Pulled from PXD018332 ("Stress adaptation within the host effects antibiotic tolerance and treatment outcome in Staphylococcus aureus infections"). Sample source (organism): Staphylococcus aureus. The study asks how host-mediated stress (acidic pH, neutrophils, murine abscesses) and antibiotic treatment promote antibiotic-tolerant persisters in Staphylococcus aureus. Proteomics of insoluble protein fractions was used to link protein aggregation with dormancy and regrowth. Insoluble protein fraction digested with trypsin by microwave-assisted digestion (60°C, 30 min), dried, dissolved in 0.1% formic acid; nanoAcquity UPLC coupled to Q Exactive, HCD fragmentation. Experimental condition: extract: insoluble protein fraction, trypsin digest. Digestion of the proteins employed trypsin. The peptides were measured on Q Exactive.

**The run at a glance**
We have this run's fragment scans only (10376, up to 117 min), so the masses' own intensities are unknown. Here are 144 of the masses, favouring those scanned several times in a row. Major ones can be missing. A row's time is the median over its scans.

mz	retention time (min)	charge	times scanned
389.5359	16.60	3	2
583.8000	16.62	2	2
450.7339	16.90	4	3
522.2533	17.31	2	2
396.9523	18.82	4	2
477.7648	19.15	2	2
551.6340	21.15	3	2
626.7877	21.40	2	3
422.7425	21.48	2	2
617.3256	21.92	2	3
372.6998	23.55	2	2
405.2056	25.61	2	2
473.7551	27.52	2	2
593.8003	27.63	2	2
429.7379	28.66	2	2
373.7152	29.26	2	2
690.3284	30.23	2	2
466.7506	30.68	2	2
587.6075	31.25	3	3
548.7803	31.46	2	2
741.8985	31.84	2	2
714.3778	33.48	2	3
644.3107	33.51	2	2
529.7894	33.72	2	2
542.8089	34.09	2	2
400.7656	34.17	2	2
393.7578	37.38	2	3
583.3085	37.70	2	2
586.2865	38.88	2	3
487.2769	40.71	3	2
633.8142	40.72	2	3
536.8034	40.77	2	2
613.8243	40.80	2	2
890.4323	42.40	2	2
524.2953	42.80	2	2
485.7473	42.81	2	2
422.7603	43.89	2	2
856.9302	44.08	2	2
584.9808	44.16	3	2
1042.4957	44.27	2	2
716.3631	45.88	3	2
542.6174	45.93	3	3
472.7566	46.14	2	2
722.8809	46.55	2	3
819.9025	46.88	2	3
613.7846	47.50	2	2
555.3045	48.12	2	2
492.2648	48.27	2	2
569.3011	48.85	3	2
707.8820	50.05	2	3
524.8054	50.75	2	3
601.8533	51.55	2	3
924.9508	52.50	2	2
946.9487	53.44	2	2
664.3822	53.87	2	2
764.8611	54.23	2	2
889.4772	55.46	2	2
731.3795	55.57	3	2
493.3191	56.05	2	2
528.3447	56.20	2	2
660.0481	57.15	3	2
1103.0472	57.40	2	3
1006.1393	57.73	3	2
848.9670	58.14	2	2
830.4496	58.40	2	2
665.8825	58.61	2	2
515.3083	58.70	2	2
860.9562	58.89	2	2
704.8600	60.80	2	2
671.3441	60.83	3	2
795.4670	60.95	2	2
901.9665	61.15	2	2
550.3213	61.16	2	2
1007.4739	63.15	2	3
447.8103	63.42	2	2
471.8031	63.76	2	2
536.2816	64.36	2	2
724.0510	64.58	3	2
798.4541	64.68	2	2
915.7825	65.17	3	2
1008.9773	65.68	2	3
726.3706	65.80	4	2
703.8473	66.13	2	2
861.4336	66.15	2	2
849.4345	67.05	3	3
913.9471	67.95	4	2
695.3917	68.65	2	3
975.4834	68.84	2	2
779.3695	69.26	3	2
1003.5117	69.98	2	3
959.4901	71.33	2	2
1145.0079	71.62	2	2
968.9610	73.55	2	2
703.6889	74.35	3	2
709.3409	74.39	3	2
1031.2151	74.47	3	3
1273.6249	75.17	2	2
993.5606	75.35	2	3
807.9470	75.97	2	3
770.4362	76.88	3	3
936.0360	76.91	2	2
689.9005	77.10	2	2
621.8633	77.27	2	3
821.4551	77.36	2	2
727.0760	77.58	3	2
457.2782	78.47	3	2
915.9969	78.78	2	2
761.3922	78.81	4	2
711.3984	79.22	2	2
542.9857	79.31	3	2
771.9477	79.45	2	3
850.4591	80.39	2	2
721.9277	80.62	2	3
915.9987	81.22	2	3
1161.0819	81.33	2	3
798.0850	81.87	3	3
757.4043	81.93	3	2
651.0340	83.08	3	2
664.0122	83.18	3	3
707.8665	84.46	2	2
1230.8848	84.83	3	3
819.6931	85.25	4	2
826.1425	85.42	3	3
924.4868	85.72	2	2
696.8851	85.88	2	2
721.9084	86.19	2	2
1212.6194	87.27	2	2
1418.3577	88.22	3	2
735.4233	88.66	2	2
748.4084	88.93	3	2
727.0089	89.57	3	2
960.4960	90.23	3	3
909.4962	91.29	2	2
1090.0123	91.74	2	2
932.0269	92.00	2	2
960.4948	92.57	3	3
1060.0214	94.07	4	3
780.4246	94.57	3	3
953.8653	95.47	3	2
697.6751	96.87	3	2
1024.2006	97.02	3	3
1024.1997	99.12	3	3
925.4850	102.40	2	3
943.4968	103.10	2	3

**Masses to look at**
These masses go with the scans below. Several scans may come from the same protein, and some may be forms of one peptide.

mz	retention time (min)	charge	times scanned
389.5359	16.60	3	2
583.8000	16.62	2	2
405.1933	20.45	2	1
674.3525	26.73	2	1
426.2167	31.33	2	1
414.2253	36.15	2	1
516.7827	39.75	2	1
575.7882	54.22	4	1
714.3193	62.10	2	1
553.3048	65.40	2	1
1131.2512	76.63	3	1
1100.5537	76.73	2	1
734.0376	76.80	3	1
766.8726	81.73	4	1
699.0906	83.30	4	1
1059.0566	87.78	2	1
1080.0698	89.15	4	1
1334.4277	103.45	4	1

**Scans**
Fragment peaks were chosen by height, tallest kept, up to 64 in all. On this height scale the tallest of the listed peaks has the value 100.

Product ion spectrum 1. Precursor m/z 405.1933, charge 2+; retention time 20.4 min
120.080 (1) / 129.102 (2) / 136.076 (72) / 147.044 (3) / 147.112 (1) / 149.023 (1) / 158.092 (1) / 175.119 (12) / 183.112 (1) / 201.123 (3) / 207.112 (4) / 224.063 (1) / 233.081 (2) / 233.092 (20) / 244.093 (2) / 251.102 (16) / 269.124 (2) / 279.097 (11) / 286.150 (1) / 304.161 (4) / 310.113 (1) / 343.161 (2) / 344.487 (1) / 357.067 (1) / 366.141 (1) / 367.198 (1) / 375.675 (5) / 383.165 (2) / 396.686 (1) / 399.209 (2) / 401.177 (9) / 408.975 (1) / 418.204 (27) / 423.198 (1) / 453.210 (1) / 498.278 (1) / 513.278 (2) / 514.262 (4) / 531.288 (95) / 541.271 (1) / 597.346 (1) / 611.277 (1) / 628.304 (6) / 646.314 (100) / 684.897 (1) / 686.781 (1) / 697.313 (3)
Candidate: GLGDYER (prob. 0.45)
Source protein: N(6)-L-threonylcarbamoyladenine synthase (QU38_01495, A0AA40JR33), if the peptide is right
Fragment ions: 136.076 (Imm-Y); 175.119 (y1); 304.161 (y2); 343.161 (b4); 396.686 (precursor-NH3^2); 158.092 (y1-NH3); 286.150 (y2-H2O)

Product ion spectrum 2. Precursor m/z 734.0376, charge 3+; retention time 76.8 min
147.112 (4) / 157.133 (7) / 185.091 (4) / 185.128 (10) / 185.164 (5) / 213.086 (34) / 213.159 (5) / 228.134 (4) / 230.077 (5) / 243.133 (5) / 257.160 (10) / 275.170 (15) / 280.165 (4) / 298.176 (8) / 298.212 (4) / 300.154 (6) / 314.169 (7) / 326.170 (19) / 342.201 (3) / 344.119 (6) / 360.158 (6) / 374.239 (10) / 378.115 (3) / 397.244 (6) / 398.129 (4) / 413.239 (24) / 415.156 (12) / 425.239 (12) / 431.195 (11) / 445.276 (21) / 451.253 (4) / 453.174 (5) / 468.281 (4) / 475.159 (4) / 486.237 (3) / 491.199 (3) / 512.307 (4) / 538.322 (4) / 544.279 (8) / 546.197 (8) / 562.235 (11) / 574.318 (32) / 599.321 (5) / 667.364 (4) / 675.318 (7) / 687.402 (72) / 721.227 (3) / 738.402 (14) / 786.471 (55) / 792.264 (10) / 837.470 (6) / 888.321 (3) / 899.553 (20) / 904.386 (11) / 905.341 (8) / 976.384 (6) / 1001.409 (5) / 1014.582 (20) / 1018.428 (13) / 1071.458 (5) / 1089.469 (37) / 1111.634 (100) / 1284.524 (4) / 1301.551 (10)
Candidate: LAIDMMGGDNAPDIVLEAVQK (prob. 0.99)
Source protein: Phosphate acyltransferase (plsX, P65738)
Fragment ions: 1111.634 (y10); 687.402 (y6); 786.471 (y7); 1089.469 (b11); 213.086 (int PD); 574.318 (y5); 413.239 (b4); 445.276 (y4); 1014.582 (y9); 899.553 (y8); 326.170 (int PDI); 275.170 (y2); 1018.428 (b10); 425.239 (int PDIV); 431.195 (int AIDM); 904.386 (b9); 185.128 (b2); 1301.551 (b13); 257.160 (y2-H2O); 374.239 (y3); 544.279 (b5); 675.318 (b6); 157.133 (a2); 314.169 (int LEA); 344.119 (int GGDN); 360.158 (int IDM); 300.154 (int AID); 213.159 (int IV); 185.164 (int IV-CO); 243.133 (int LE); 1001.409 (b10-NH3); 1071.458 (b11-H2O); 230.077 (int DN); 538.322 (int PDIVL); 228.134 (int VQ); 667.364 (int PDIVLE); 185.091 (int PD-CO); 298.212 (b3); 1284.524 (b13-NH3); 147.112 (y1); 378.115 (int DMM); 491.199 (int IDMM); 342.201 (int VLE)

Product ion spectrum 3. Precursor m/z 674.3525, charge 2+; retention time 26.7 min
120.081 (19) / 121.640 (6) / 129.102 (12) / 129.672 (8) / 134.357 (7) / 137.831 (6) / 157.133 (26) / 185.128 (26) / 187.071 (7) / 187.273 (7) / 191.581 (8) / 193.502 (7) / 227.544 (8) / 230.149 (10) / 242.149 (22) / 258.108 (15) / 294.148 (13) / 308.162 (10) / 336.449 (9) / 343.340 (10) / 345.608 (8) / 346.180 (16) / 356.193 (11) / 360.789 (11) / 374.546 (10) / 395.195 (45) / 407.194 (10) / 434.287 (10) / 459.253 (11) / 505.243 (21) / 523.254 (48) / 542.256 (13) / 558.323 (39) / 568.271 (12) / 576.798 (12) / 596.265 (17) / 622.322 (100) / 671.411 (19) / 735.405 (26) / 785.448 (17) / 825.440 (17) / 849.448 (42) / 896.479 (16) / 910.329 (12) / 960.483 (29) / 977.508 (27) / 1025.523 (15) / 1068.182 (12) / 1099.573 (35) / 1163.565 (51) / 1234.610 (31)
Candidate: IAGEQNIVQTM[Oxidation]K (prob. 0.99)
Source protein: Phosphate acyltransferase (plsX, P65738)
Fragment ions: 622.322 (y5); 1163.565 (y10); 523.254 (y4); 395.195 (y3); 849.448 (y7); 558.323 (y5-CH4SO); 1099.573 (y10-CH4SO); 1234.610 (y11); 960.483 (y8-NH3); 977.508 (y8); 185.128 (b2); 735.405 (y6); 157.133 (a2); 242.149 (b3); 505.243 (y4-H2O); 671.411 (y6-CH4SO); 825.440 (b8); 596.265 (b6-NH3); 785.448 (y7-CH4SO); 258.108 (int EQ); 294.148 (y2); 129.102 (y1-H2O); 459.253 (y4-CH4SO); 356.193 (int QNI); 230.149 (y2-CH4SO); 187.071 (int GE)

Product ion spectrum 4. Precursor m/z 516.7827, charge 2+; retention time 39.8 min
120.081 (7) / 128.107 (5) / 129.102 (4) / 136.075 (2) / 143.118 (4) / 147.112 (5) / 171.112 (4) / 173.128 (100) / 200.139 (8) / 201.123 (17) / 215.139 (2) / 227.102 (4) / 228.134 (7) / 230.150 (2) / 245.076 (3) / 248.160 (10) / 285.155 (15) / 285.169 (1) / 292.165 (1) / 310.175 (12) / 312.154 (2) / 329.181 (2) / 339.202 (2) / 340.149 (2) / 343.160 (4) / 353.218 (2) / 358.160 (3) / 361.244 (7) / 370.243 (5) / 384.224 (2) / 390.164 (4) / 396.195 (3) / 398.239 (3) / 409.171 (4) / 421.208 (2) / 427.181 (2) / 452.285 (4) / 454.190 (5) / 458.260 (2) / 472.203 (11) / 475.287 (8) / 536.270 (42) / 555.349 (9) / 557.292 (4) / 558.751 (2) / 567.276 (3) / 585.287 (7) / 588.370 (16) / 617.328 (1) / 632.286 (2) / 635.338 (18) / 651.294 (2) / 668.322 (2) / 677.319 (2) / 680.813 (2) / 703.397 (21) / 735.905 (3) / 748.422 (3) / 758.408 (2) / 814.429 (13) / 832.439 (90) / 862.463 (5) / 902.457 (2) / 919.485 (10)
Candidate: SIEDLNITK (prob. 0.99)
Source protein: Probable endonuclease 4 (nfo, P63537)
Fragment ions: 173.128 (a2); 832.439 (y7); 703.397 (y6); 201.123 (b2); 588.370 (y5); 814.429 (y7-H2O); 472.203 (int EDLN); 248.160 (y2); 475.287 (y4); 200.139 (int LN-CO); 228.134 (int LN); 361.244 (y3); 147.112 (y1); 129.102 (y1-H2O); 343.160 (int DLN); 245.076 (int ED); 358.160 (int IED); 215.139 (int IT); 458.260 (y4-NH3); 230.150 (y2-H2O); 340.149 (int IED-H2O); 329.181 (int NIT); 312.154 (b3-H2O); 427.181 (b4-H2O)

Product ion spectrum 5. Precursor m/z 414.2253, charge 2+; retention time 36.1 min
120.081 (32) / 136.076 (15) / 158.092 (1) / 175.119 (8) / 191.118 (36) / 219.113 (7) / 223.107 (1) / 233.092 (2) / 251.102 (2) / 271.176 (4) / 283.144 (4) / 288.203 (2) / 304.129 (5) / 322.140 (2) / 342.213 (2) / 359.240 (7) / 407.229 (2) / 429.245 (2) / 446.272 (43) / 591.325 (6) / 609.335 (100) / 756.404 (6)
Candidate: AFYSAIR (prob. 0.99)
Source protein: Phosphate acyltransferase (plsX, P65738)
Fragment ions: 609.335 (y5); 446.272 (y4); 191.118 (a2); 120.081 (Imm-F); 136.076 (Imm-Y); 175.119 (y1); 359.240 (y3); 219.113 (b2); 756.404 (y6); 591.325 (y5-H2O); 304.129 (int YSA-H2O); 271.176 (y2-NH3); 288.203 (y2); 322.140 (int YSA); 429.245 (y4-NH3); 233.092 (int YS-H2O); 342.213 (y3-NH3); 251.102 (int YS); 223.107 (int YS-CO); 158.092 (y1-NH3)

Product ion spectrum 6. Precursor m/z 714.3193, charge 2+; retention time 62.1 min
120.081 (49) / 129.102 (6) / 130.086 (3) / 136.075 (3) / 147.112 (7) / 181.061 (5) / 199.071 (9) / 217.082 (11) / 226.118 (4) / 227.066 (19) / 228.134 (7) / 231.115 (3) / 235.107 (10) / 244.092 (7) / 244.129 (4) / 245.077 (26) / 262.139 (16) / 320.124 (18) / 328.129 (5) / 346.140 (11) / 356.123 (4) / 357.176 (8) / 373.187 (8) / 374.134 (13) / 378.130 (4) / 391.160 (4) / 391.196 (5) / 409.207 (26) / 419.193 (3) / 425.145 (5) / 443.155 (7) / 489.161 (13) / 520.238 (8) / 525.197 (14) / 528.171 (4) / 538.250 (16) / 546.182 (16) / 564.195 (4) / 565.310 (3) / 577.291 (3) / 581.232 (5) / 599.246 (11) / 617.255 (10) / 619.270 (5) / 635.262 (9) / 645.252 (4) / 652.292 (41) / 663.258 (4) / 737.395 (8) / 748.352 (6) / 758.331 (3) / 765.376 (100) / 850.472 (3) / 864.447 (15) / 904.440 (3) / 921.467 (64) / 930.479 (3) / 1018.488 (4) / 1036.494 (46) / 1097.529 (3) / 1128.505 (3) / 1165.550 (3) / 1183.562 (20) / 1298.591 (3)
Candidate: EDFDGVLNEFDK (prob. 0.99)
Source protein: Probable endonuclease 4 (nfo, P63537)
Fragment ions: 765.376 (y6); 921.467 (y8); 120.081 (Imm-F); 1036.494 (y9); 652.292 (y5); 245.077 (b2); 409.207 (y3); 1183.562 (y10); 227.066 (b2-H2O); 320.124 (int FDG); 546.182 (b5-H2O); 262.139 (y2); 538.250 (y4); 864.447 (y7); 489.161 (b4-H2O); 374.134 (b3-H2O); 217.082 (a2); 635.262 (y5-NH3); 520.238 (y4-H2O); 357.176 (int LNE); 228.134 (int LN); 147.112 (y1); 244.092 (int NE); 748.352 (y6-NH3); 129.102 (y1-H2O); 391.196 (y3-H2O); 244.129 (y2-H2O); 391.160 (int NEF); 645.252 (b6-H2O); 564.195 (b5); 1018.488 (y9-H2O); 663.258 (b6); 378.130 (int DFD); 904.440 (y8-NH3); 758.331 (b7-H2O); 1298.591 (y11); 130.086 (y1-NH3); 419.193 (int FDGV); 1165.550 (y10-H2O)

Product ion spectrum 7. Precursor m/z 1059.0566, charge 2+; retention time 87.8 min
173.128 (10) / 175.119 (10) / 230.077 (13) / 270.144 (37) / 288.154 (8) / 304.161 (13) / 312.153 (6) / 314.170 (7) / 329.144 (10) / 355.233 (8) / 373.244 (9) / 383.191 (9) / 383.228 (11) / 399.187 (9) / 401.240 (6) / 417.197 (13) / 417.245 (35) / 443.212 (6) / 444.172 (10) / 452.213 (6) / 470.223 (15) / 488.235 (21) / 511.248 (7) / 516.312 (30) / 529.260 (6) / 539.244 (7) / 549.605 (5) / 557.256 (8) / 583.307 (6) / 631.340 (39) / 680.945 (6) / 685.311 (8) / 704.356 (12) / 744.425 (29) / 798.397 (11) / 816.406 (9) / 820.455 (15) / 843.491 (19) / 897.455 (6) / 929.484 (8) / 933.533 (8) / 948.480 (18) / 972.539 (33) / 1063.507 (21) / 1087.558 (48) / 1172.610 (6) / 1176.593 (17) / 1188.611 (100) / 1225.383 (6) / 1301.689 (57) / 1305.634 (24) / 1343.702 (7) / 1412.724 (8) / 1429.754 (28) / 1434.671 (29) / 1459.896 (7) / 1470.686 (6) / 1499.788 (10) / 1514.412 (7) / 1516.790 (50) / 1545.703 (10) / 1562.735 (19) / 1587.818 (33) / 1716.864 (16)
Candidate: ISSIEASQLTDEVIDVLER (prob. 0.99)
Source protein: Threonylcarbamoyladenosine tRNA methylthiotransferase MtaB (M1K003_1328, A0A9P2YZ13)
Fragment ions: 1188.611 (y10); 1301.689 (y11); 1516.790 (y13); 1087.558 (y9); 631.340 (y5); 270.144 (b3-H2O); 417.245 (y3); 1587.818 (y14); 972.539 (y8); 516.312 (y4); 744.425 (y6); 1429.754 (y12); 843.491 (y7); 1716.864 (y15); 304.161 (y2); 417.197 (int SSIE); 383.228 (b4-H2O); 798.397 (b8-H2O); 175.119 (y1); 173.128 (a2); 816.406 (b8); 373.244 (a4); 929.484 (b9); 1412.724 (y12-NH3); 288.154 (b3); 314.170 (int IEA); 401.240 (b4); 583.307 (b6-H2O)

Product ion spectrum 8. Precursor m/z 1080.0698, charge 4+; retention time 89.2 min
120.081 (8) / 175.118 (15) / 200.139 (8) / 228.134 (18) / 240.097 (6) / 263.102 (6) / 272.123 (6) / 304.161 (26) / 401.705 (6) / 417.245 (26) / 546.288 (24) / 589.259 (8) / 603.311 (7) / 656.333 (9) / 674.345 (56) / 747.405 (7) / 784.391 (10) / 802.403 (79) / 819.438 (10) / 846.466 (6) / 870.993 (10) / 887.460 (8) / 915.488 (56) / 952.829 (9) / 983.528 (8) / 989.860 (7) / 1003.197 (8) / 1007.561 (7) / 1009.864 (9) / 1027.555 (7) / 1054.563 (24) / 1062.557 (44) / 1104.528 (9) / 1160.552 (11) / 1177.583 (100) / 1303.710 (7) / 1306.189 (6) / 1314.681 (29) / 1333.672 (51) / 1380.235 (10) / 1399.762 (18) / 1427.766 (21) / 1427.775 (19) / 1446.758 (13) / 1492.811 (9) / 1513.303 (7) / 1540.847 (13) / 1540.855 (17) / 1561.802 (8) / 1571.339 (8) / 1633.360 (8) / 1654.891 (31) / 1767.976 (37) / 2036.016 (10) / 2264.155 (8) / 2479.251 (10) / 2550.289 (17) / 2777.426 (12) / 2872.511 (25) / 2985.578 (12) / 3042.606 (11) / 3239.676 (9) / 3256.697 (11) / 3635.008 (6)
Candidate: YGLSNIVVHAPYIINIANTTKPETFNLGVDFLQQEIER (prob. 0.99)
Source protein: Probable endonuclease 4 (nfo, P63537)
Fragment ions: 1177.583 (y9); 802.403 (y6); 915.488 (y7); 674.345 (y5); 1333.672 (y11); 1062.557 (y8); 1767.976 (b16); 1654.891 (b15); 1314.681 (b12); 304.161 (y2); 417.245 (y3); 1054.563 (b10); 546.288 (y4); 1427.766 (b13); 1399.762 (a13); 228.134 (int NI); 1540.855 (b14); 2550.289 (y22); 175.118 (y1); 1446.758 (y12); 2985.578 (y26-H2O); 2777.426 (y24); 1160.552 (y9-NH3); 819.438 (b15-NH3^2); 784.391 (y6-H2O); 2479.251 (y21); 656.333 (y5-H2O); 983.528 (b9); 2264.155 (y19); 200.139 (int NI-CO); 120.081 (Imm-F); 589.259 (int PETFN); 1027.555 (b19^2); 747.405 (b7); 272.123 (int GVD); 263.102 (int DF); 401.705 (y6^2); 846.466 (b8)

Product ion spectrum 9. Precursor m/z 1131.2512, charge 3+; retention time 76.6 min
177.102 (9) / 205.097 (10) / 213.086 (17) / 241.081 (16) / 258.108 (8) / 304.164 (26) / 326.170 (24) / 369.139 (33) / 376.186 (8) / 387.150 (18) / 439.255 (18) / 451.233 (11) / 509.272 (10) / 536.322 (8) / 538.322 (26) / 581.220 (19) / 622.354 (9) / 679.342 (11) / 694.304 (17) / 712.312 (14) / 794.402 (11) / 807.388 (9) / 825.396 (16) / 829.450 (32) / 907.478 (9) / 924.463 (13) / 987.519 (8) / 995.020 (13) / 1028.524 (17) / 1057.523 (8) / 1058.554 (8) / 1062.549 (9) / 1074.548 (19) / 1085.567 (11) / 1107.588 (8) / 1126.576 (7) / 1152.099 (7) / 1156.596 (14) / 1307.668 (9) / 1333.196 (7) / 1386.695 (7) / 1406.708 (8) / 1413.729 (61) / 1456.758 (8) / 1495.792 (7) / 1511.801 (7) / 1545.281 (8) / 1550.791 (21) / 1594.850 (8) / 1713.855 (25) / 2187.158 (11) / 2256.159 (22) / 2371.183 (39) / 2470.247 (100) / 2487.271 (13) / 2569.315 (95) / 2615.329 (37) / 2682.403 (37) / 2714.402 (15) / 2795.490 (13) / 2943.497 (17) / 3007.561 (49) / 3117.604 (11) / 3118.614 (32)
Candidate: GFVFLDVGANADAKPEHLLQYAQLGDIYAQK (prob. 0.90)
Source protein: Phosphate acyltransferase (plsX, P65738)
Fragment ions: 304.164 (b3); 794.402 (y7); 679.342 (b6); 451.233 (b4); 205.097 (b2); 509.272 (y4); 177.102 (a2); 622.354 (y5); 1307.668 (y24^2); 907.478 (y8)

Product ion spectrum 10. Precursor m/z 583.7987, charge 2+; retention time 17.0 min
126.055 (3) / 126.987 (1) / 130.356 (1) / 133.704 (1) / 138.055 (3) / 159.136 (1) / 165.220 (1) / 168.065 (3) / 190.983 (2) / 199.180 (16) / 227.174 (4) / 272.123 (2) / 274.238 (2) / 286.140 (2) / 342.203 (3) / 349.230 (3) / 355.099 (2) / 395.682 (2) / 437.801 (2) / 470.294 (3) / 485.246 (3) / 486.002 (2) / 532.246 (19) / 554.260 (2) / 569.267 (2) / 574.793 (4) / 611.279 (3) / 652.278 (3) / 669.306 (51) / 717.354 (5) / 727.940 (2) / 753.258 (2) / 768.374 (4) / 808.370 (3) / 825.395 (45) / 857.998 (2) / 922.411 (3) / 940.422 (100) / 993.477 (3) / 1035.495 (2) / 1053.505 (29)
Candidate: IIDGVHNNER (prob. 0.99)
Source protein: Probable endonuclease 4 (nfo, P63537)
Fragment ions: 940.422 (y8); 669.306 (y5); 825.395 (y7); 1053.505 (y9); 532.246 (y4); 199.180 (a2); 574.793 (precursor-H2O^2); 768.374 (y6); 227.174 (b2); 652.278 (y5-NH3); 922.411 (y8-H2O); 808.370 (y7-NH3); 342.203 (b3); 272.123 (int DGV); 1035.495 (y9-H2O); 286.140 (int IDG)

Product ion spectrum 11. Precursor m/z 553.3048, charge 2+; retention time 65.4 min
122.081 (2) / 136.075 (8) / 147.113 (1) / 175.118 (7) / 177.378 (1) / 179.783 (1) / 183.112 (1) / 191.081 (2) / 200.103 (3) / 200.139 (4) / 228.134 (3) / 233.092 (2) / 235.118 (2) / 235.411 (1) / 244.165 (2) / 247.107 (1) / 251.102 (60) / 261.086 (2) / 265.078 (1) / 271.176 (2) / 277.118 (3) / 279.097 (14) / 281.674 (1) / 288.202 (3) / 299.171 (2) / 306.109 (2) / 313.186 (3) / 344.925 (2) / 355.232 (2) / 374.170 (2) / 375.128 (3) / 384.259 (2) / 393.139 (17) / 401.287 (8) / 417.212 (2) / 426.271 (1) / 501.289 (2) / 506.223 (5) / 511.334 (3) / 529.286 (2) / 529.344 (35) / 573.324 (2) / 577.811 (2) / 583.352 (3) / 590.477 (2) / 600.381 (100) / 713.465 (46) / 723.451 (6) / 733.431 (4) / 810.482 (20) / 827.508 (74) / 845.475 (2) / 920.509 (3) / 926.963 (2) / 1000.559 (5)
Candidate: DYNLAQLLR (prob. 0.99)
Source protein: Threonylcarbamoyladenosine tRNA methylthiotransferase MtaB (M1K003_1328, A0A9P2YZ13)
Fragment ions: 600.381 (y5); 827.508 (y7); 251.102 (a2); 713.465 (y6); 529.344 (y4); 810.482 (y7-NH3); 393.139 (b3); 279.097 (b2); 136.075 (Imm-Y); 401.287 (y3); 175.118 (y1); 506.223 (b4); 200.139 (int NL-CO); 288.202 (y2); 228.134 (int NL); 313.186 (int LAQ); 375.128 (b3-H2O); 583.352 (y5-NH3); 511.334 (y4-H2O); 200.103 (int AQ); 384.259 (y3-NH3); 355.232 (int QLL); 271.176 (y2-NH3); 299.171 (int NLA); 261.086 (b2-H2O); 426.271 (int LAQL)

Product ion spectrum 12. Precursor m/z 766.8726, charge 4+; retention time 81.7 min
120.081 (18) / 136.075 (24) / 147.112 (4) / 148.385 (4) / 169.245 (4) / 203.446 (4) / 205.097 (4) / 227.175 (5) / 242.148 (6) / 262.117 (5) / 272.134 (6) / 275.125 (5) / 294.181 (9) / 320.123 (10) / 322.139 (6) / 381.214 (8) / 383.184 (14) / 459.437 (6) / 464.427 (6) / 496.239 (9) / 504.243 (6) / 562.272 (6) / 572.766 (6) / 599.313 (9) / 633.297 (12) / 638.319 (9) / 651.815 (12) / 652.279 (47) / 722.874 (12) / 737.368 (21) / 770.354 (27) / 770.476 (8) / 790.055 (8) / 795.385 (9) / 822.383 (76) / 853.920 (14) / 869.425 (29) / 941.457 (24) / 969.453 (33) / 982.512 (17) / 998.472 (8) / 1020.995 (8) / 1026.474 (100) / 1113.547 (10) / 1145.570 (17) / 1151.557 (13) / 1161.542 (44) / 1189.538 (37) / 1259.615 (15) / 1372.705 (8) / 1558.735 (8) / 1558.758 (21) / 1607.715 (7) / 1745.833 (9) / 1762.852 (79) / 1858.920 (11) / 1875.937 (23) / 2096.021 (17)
Candidate: DRHENIGFGYIGFDALNYIVHHDSFK (prob. 0.99)
Source protein: Probable endonuclease 4 (nfo, P63537)
Fragment ions: 1026.474 (b9); 1762.852 (y15); 822.383 (b7); 652.279 (b5); 1161.542 (a10); 1189.538 (b10); 969.453 (b8); 869.425 (y7); 770.354 (y6); 941.457 (a8); 136.075 (Imm-Y); 1875.937 (y16); 1558.758 (y13); 120.081 (Imm-F); 1145.570 (y9); 2096.021 (y18); 982.512 (y8); 1259.615 (y10); 383.184 (b6^2); 651.815 (b11^2); 633.297 (y5); 1858.920 (y16-NH3); 320.123 (int GFD); 1745.833 (y15-NH3); 496.239 (y4); 294.181 (y2); 1372.705 (y11); 998.472 (a9); 381.214 (y3); 272.134 (b2); 262.117 (int GFG); 275.125 (int HH); 205.097 (b3^2); 147.112 (y1)

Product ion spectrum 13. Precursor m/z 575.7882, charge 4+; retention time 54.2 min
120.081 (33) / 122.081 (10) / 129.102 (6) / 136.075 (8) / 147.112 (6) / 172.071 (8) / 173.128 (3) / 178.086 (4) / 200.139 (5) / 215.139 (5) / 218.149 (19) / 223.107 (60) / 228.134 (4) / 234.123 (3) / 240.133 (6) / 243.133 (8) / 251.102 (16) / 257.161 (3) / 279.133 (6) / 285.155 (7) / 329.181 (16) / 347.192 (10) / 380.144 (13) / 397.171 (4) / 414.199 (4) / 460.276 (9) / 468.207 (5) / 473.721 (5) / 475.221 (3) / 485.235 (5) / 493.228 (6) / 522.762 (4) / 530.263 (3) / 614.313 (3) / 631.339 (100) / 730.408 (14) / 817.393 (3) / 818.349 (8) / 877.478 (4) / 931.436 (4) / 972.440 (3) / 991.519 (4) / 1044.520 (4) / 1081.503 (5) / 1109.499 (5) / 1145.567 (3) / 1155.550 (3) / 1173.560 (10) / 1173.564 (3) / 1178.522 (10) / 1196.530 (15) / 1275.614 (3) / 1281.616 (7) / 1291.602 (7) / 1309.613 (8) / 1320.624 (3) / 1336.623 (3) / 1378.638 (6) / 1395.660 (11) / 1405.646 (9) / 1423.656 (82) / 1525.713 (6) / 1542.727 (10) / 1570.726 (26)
Candidate: SYELLNHDHSLNFVGNIEAK (prob. 0.99)
Source protein: a variant or close relative of Phosphate acyltransferase (plsX, P65738)
Fragment ions: 631.339 (y6); 1423.656 (b12); 223.107 (a2); 120.081 (Imm-F); 1570.726 (b13); 218.149 (y2); 251.102 (b2); 329.181 (y3-H2O); 1196.530 (b10); 730.408 (y7); 380.144 (b3); 1395.660 (a12); 1178.522 (b10-H2O); 347.192 (y3); 1542.727 (a13); 460.276 (y4); 1405.646 (b12-H2O); 243.133 (int EL); 172.071 (int GN); 1309.613 (b11); 136.075 (Imm-Y); 285.155 (int GNI); 1291.602 (b11-H2O); 1281.616 (a11); 129.102 (y1-H2O); 147.112 (y1); 493.228 (b4); 1109.499 (b9); 200.139 (y2-H2O); 1081.503 (a9); 215.139 (int EL-CO); 414.199 (int GNIE); 228.134 (int LN); 877.478 (y8); 991.519 (y9); 614.313 (y6-NH3); 972.440 (b8); 475.221 (b12^3)

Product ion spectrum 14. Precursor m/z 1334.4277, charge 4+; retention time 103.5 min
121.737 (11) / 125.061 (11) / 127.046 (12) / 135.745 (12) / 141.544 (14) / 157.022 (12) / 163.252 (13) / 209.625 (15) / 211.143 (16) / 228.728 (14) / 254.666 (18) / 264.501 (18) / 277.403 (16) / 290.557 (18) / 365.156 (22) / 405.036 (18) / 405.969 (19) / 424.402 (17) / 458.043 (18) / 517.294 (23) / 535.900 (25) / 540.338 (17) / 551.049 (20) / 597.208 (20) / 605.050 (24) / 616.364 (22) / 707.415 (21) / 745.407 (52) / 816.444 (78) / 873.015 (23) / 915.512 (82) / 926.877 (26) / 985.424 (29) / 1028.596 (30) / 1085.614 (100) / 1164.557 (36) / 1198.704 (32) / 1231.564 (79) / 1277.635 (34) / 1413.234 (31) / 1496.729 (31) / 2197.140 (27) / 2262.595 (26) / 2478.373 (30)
Candidate: no reliable match

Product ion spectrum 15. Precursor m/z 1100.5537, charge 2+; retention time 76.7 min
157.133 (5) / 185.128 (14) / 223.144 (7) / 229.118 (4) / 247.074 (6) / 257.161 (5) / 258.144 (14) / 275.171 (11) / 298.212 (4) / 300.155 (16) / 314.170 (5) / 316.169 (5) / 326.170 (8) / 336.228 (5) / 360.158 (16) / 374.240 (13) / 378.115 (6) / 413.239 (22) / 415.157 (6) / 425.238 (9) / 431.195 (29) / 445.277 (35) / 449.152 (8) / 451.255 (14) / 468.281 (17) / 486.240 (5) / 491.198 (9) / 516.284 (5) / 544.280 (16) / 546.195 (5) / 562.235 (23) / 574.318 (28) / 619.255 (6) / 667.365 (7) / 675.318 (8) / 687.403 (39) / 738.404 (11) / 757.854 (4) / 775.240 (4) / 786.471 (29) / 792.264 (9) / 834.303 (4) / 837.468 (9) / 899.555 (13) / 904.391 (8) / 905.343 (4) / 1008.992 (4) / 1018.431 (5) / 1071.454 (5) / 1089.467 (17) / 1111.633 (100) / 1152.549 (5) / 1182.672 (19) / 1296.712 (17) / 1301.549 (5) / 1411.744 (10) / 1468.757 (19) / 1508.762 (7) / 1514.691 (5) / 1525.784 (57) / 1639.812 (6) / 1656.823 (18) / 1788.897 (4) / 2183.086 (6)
Same neutral mass as scan 2, at another charge and at about the same time. Recurring here: that scan's y2, y3, y4, y5, y6, y7, y8 and y10.
Candidate: LAIDMMGGDNAPDIVLEAVQK (prob. 0.99)
Source protein: Phosphate acyltransferase (plsX, P65738)
Fragment ions: 1111.633 (y10); 1525.784 (y15); 687.403 (y6); 445.277 (y4); 786.471 (y7); 431.195 (int AIDM); 574.318 (y5); 413.239 (b4); 1182.672 (y11); 1468.757 (y14); 1656.823 (y16); 1089.467 (b11); 1296.712 (y12); 360.158 (int IDM); 544.280 (b5); 300.155 (int AID); 185.128 (b2); 258.144 (y2-NH3); 374.240 (y3); 899.555 (y8); 275.171 (y2); 1411.744 (y13); 425.238 (int PDIV); 491.198 (int IDMM); 675.318 (b6); 904.391 (b9); 326.170 (int PDI); 1508.762 (y15-NH3); 667.365 (int PDIVLE); 247.074 (int DM); 378.115 (int DMM); 1639.812 (y16-NH3); 157.133 (a2); 1071.454 (b11-H2O); 516.284 (a5); 1018.431 (b10); 257.161 (y2-H2O); 314.170 (int LEA); 1301.549 (b13); 229.118 (int ID); 298.212 (b3)

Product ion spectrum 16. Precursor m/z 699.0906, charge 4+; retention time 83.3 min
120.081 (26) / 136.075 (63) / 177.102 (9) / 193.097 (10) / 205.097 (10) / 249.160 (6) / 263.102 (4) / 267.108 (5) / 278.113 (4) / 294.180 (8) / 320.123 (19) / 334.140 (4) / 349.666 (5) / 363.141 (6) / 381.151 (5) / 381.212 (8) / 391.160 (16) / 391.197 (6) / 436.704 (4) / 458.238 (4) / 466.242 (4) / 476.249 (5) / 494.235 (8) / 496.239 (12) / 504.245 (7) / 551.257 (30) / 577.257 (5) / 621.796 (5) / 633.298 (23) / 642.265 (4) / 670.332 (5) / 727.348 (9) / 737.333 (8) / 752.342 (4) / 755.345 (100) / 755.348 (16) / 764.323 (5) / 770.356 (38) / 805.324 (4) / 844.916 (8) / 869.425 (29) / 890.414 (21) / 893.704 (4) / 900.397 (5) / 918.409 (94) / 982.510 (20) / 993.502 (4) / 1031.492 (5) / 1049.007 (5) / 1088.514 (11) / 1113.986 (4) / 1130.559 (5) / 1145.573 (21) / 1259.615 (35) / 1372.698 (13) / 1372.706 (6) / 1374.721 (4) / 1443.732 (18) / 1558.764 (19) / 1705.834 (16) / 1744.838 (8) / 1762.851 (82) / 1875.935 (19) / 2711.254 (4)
Compared with scan 12, the neutral mass is about 271.13 Da lighter. The peaks in common include that scan's y7, y8, y9, y10, y11, y13, y15 and y16. Shifted by that mass: that scan's b5 to 381.151 (b3 here), b7 to 551.257 (b5 here), b9 to 755.348 (b7 here), b10 to 918.409 (b8 here).
Candidate: HENIGFGYIGFDALNYIVHHDSFK (prob. 0.99)
Source protein: Probable endonuclease 4 (nfo, P63537)
Fragment ions: 918.409 (b8); 1762.851 (y15); 136.075 (Imm-Y); 770.356 (y6); 1259.615 (y10); 551.257 (b5); 869.425 (y7); 120.081 (Imm-F); 633.298 (y5); 890.414 (a8); 1145.573 (y9); 982.510 (y8); 1558.764 (y13); 320.123 (int GFD); 1875.935 (y16); 1443.732 (y12); 755.348 (b7); 391.160 (int GFDA); 1705.834 (y14); 1372.698 (y11); 496.239 (y4); 1088.514 (b10); 205.097 (int GF); 727.348 (a7); 177.102 (int GF-CO); 381.212 (y3); 494.235 (b4); 1744.838 (y15-H2O); 294.180 (y2); 737.333 (b7-H2O); 363.141 (b3-H2O); 391.197 (int LNY); 381.151 (b3); 349.666 (b6^2); 1031.492 (b9); 267.108 (b2); 900.397 (b8-H2O); 621.796 (y10-NH3^2); 466.242 (a4); 263.102 (int FD); 752.342 (y6-H2O); 334.140 (int FDA); 278.113 (int NY); 458.238 (y11^3)

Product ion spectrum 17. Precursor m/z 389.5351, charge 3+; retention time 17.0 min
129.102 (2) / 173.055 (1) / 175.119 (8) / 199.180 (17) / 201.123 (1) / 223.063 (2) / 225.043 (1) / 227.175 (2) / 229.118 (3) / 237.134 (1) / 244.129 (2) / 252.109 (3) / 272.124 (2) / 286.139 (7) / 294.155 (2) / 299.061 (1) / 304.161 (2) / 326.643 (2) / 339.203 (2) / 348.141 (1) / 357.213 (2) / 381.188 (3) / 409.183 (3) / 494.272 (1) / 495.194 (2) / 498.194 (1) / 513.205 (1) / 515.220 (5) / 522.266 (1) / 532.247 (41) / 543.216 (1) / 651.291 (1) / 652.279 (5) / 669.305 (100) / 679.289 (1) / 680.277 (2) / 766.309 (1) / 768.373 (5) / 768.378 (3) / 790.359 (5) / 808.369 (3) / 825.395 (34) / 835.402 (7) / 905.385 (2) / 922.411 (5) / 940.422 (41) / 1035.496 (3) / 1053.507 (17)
The same neutral mass as scan 10, at another charge and at about the same time. Recurring here: scan 10's b2, y4, y5, y6, y7, y8 and y9.
Candidate: IIDGVHNNER (prob. 0.99)
Source protein: Probable endonuclease 4 (nfo, P63537)
Fragment ions: 669.305 (y5); 940.422 (y8); 532.247 (y4); 825.395 (y7); 1053.507 (y9); 199.180 (a2); 175.119 (y1); 286.139 (int IDG); 515.220 (y4-NH3); 768.373 (y6); 922.411 (y8-H2O); 652.279 (y5-NH3); 409.183 (int DGVH); 229.118 (int ID); 1035.496 (y9-H2O); 252.109 (int HN); 808.369 (y7-NH3); 294.155 (int GVH); 495.194 (int HNNE); 326.643 (y5-NH3^2); 304.161 (y2); 227.175 (b2); 272.124 (int DGV); 201.123 (int ID-CO); 651.291 (y5-H2O); 173.055 (int DG); 237.134 (int VH)

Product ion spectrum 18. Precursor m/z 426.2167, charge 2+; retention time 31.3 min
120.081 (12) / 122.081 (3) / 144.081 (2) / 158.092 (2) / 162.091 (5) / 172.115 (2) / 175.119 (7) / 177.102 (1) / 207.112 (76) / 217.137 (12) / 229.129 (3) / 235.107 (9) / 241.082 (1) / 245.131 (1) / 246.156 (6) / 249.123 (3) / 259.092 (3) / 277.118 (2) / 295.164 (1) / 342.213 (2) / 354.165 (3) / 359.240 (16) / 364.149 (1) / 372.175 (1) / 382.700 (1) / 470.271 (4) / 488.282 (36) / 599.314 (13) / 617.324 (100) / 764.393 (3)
Candidate: SFEELAR (prob. 0.99)
Source protein: Probable endonuclease 4 (nfo, P63537)
Fragment ions: 617.324 (y5); 207.112 (a2); 488.282 (y4); 359.240 (y3); 599.314 (y5-H2O); 120.081 (Imm-F); 235.107 (b2); 175.119 (y1); 246.156 (y2); 470.271 (y4-H2O); 249.123 (int FE-CO); 764.393 (y6); 259.092 (int EE); 229.129 (y2-NH3); 354.165 (int EEL-H2O); 277.118 (int FE); 342.213 (y3-NH3); 158.092 (y1-NH3); 364.149 (b3); 372.175 (int EEL); 382.700 (y6^2); 241.082 (int EE-H2O)

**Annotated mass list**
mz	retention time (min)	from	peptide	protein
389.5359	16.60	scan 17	IIDGVHNNER	nfo
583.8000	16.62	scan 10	IIDGVHNNER	nfo
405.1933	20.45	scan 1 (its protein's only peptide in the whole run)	GLGDYER (only a guess)	N(6)-L-threonylcarbamoyladenine synthase (A0AA40JR33), if the peptide is right (rests on one peptide)
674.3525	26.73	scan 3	IAGEQNIVQTM[Oxidation]K	plsX
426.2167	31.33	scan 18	SFEELAR	nfo
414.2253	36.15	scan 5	AFYSAIR	plsX
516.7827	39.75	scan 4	SIEDLNITK	nfo
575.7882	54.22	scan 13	SYELLNHDHSLNFVGNIEAK	a variant or close relative of plsX
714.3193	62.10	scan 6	EDFDGVLNEFDK	nfo
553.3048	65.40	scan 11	DYNLAQLLR	Threonylcarbamoyladenosine tRNA methylthiotransferase MtaB (A0A9P2YZ13)
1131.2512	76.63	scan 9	GFVFLDVGANADAKPEHLLQYAQLGDIYAQK	plsX
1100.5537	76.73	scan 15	LAIDMMGGDNAPDIVLEAVQK	plsX
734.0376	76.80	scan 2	LAIDMMGGDNAPDIVLEAVQK	plsX
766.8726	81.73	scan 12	DRHENIGFGYIGFDALNYIVHHDSFK	nfo
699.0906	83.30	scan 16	HENIGFGYIGFDALNYIVHHDSFK	nfo
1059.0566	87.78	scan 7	ISSIEASQLTDEVIDVLER	Threonylcarbamoyladenosine tRNA methylthiotransferase MtaB (A0A9P2YZ13)
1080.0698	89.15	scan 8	YGLSNIVVHAPYIINIANTTKPETFNLGVDFLQQEIER	nfo
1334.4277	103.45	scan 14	not assigned	-

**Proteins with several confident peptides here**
- Scans 2, 3, 5, 9, 13 and 15: 5 peptides of Phosphate acyltransferase (plsX, P65738) or of its close relatives.
- Scans 4, 6, 8, 10, 12, 16, 17 and 18: 7 peptides of Probable endonuclease 4 (nfo, P63537). These scans cover residues 44-52, 60-97, 156-172, 191-202 and 226-251 of its 296 residues.
- Scans 7 and 11: 2 peptides of Threonylcarbamoyladenosine tRNA methylthiotransferase MtaB (M1K003_1328, A0A9P2YZ13). These scans cover residues 208-216 and 229-247 of its 448 residues.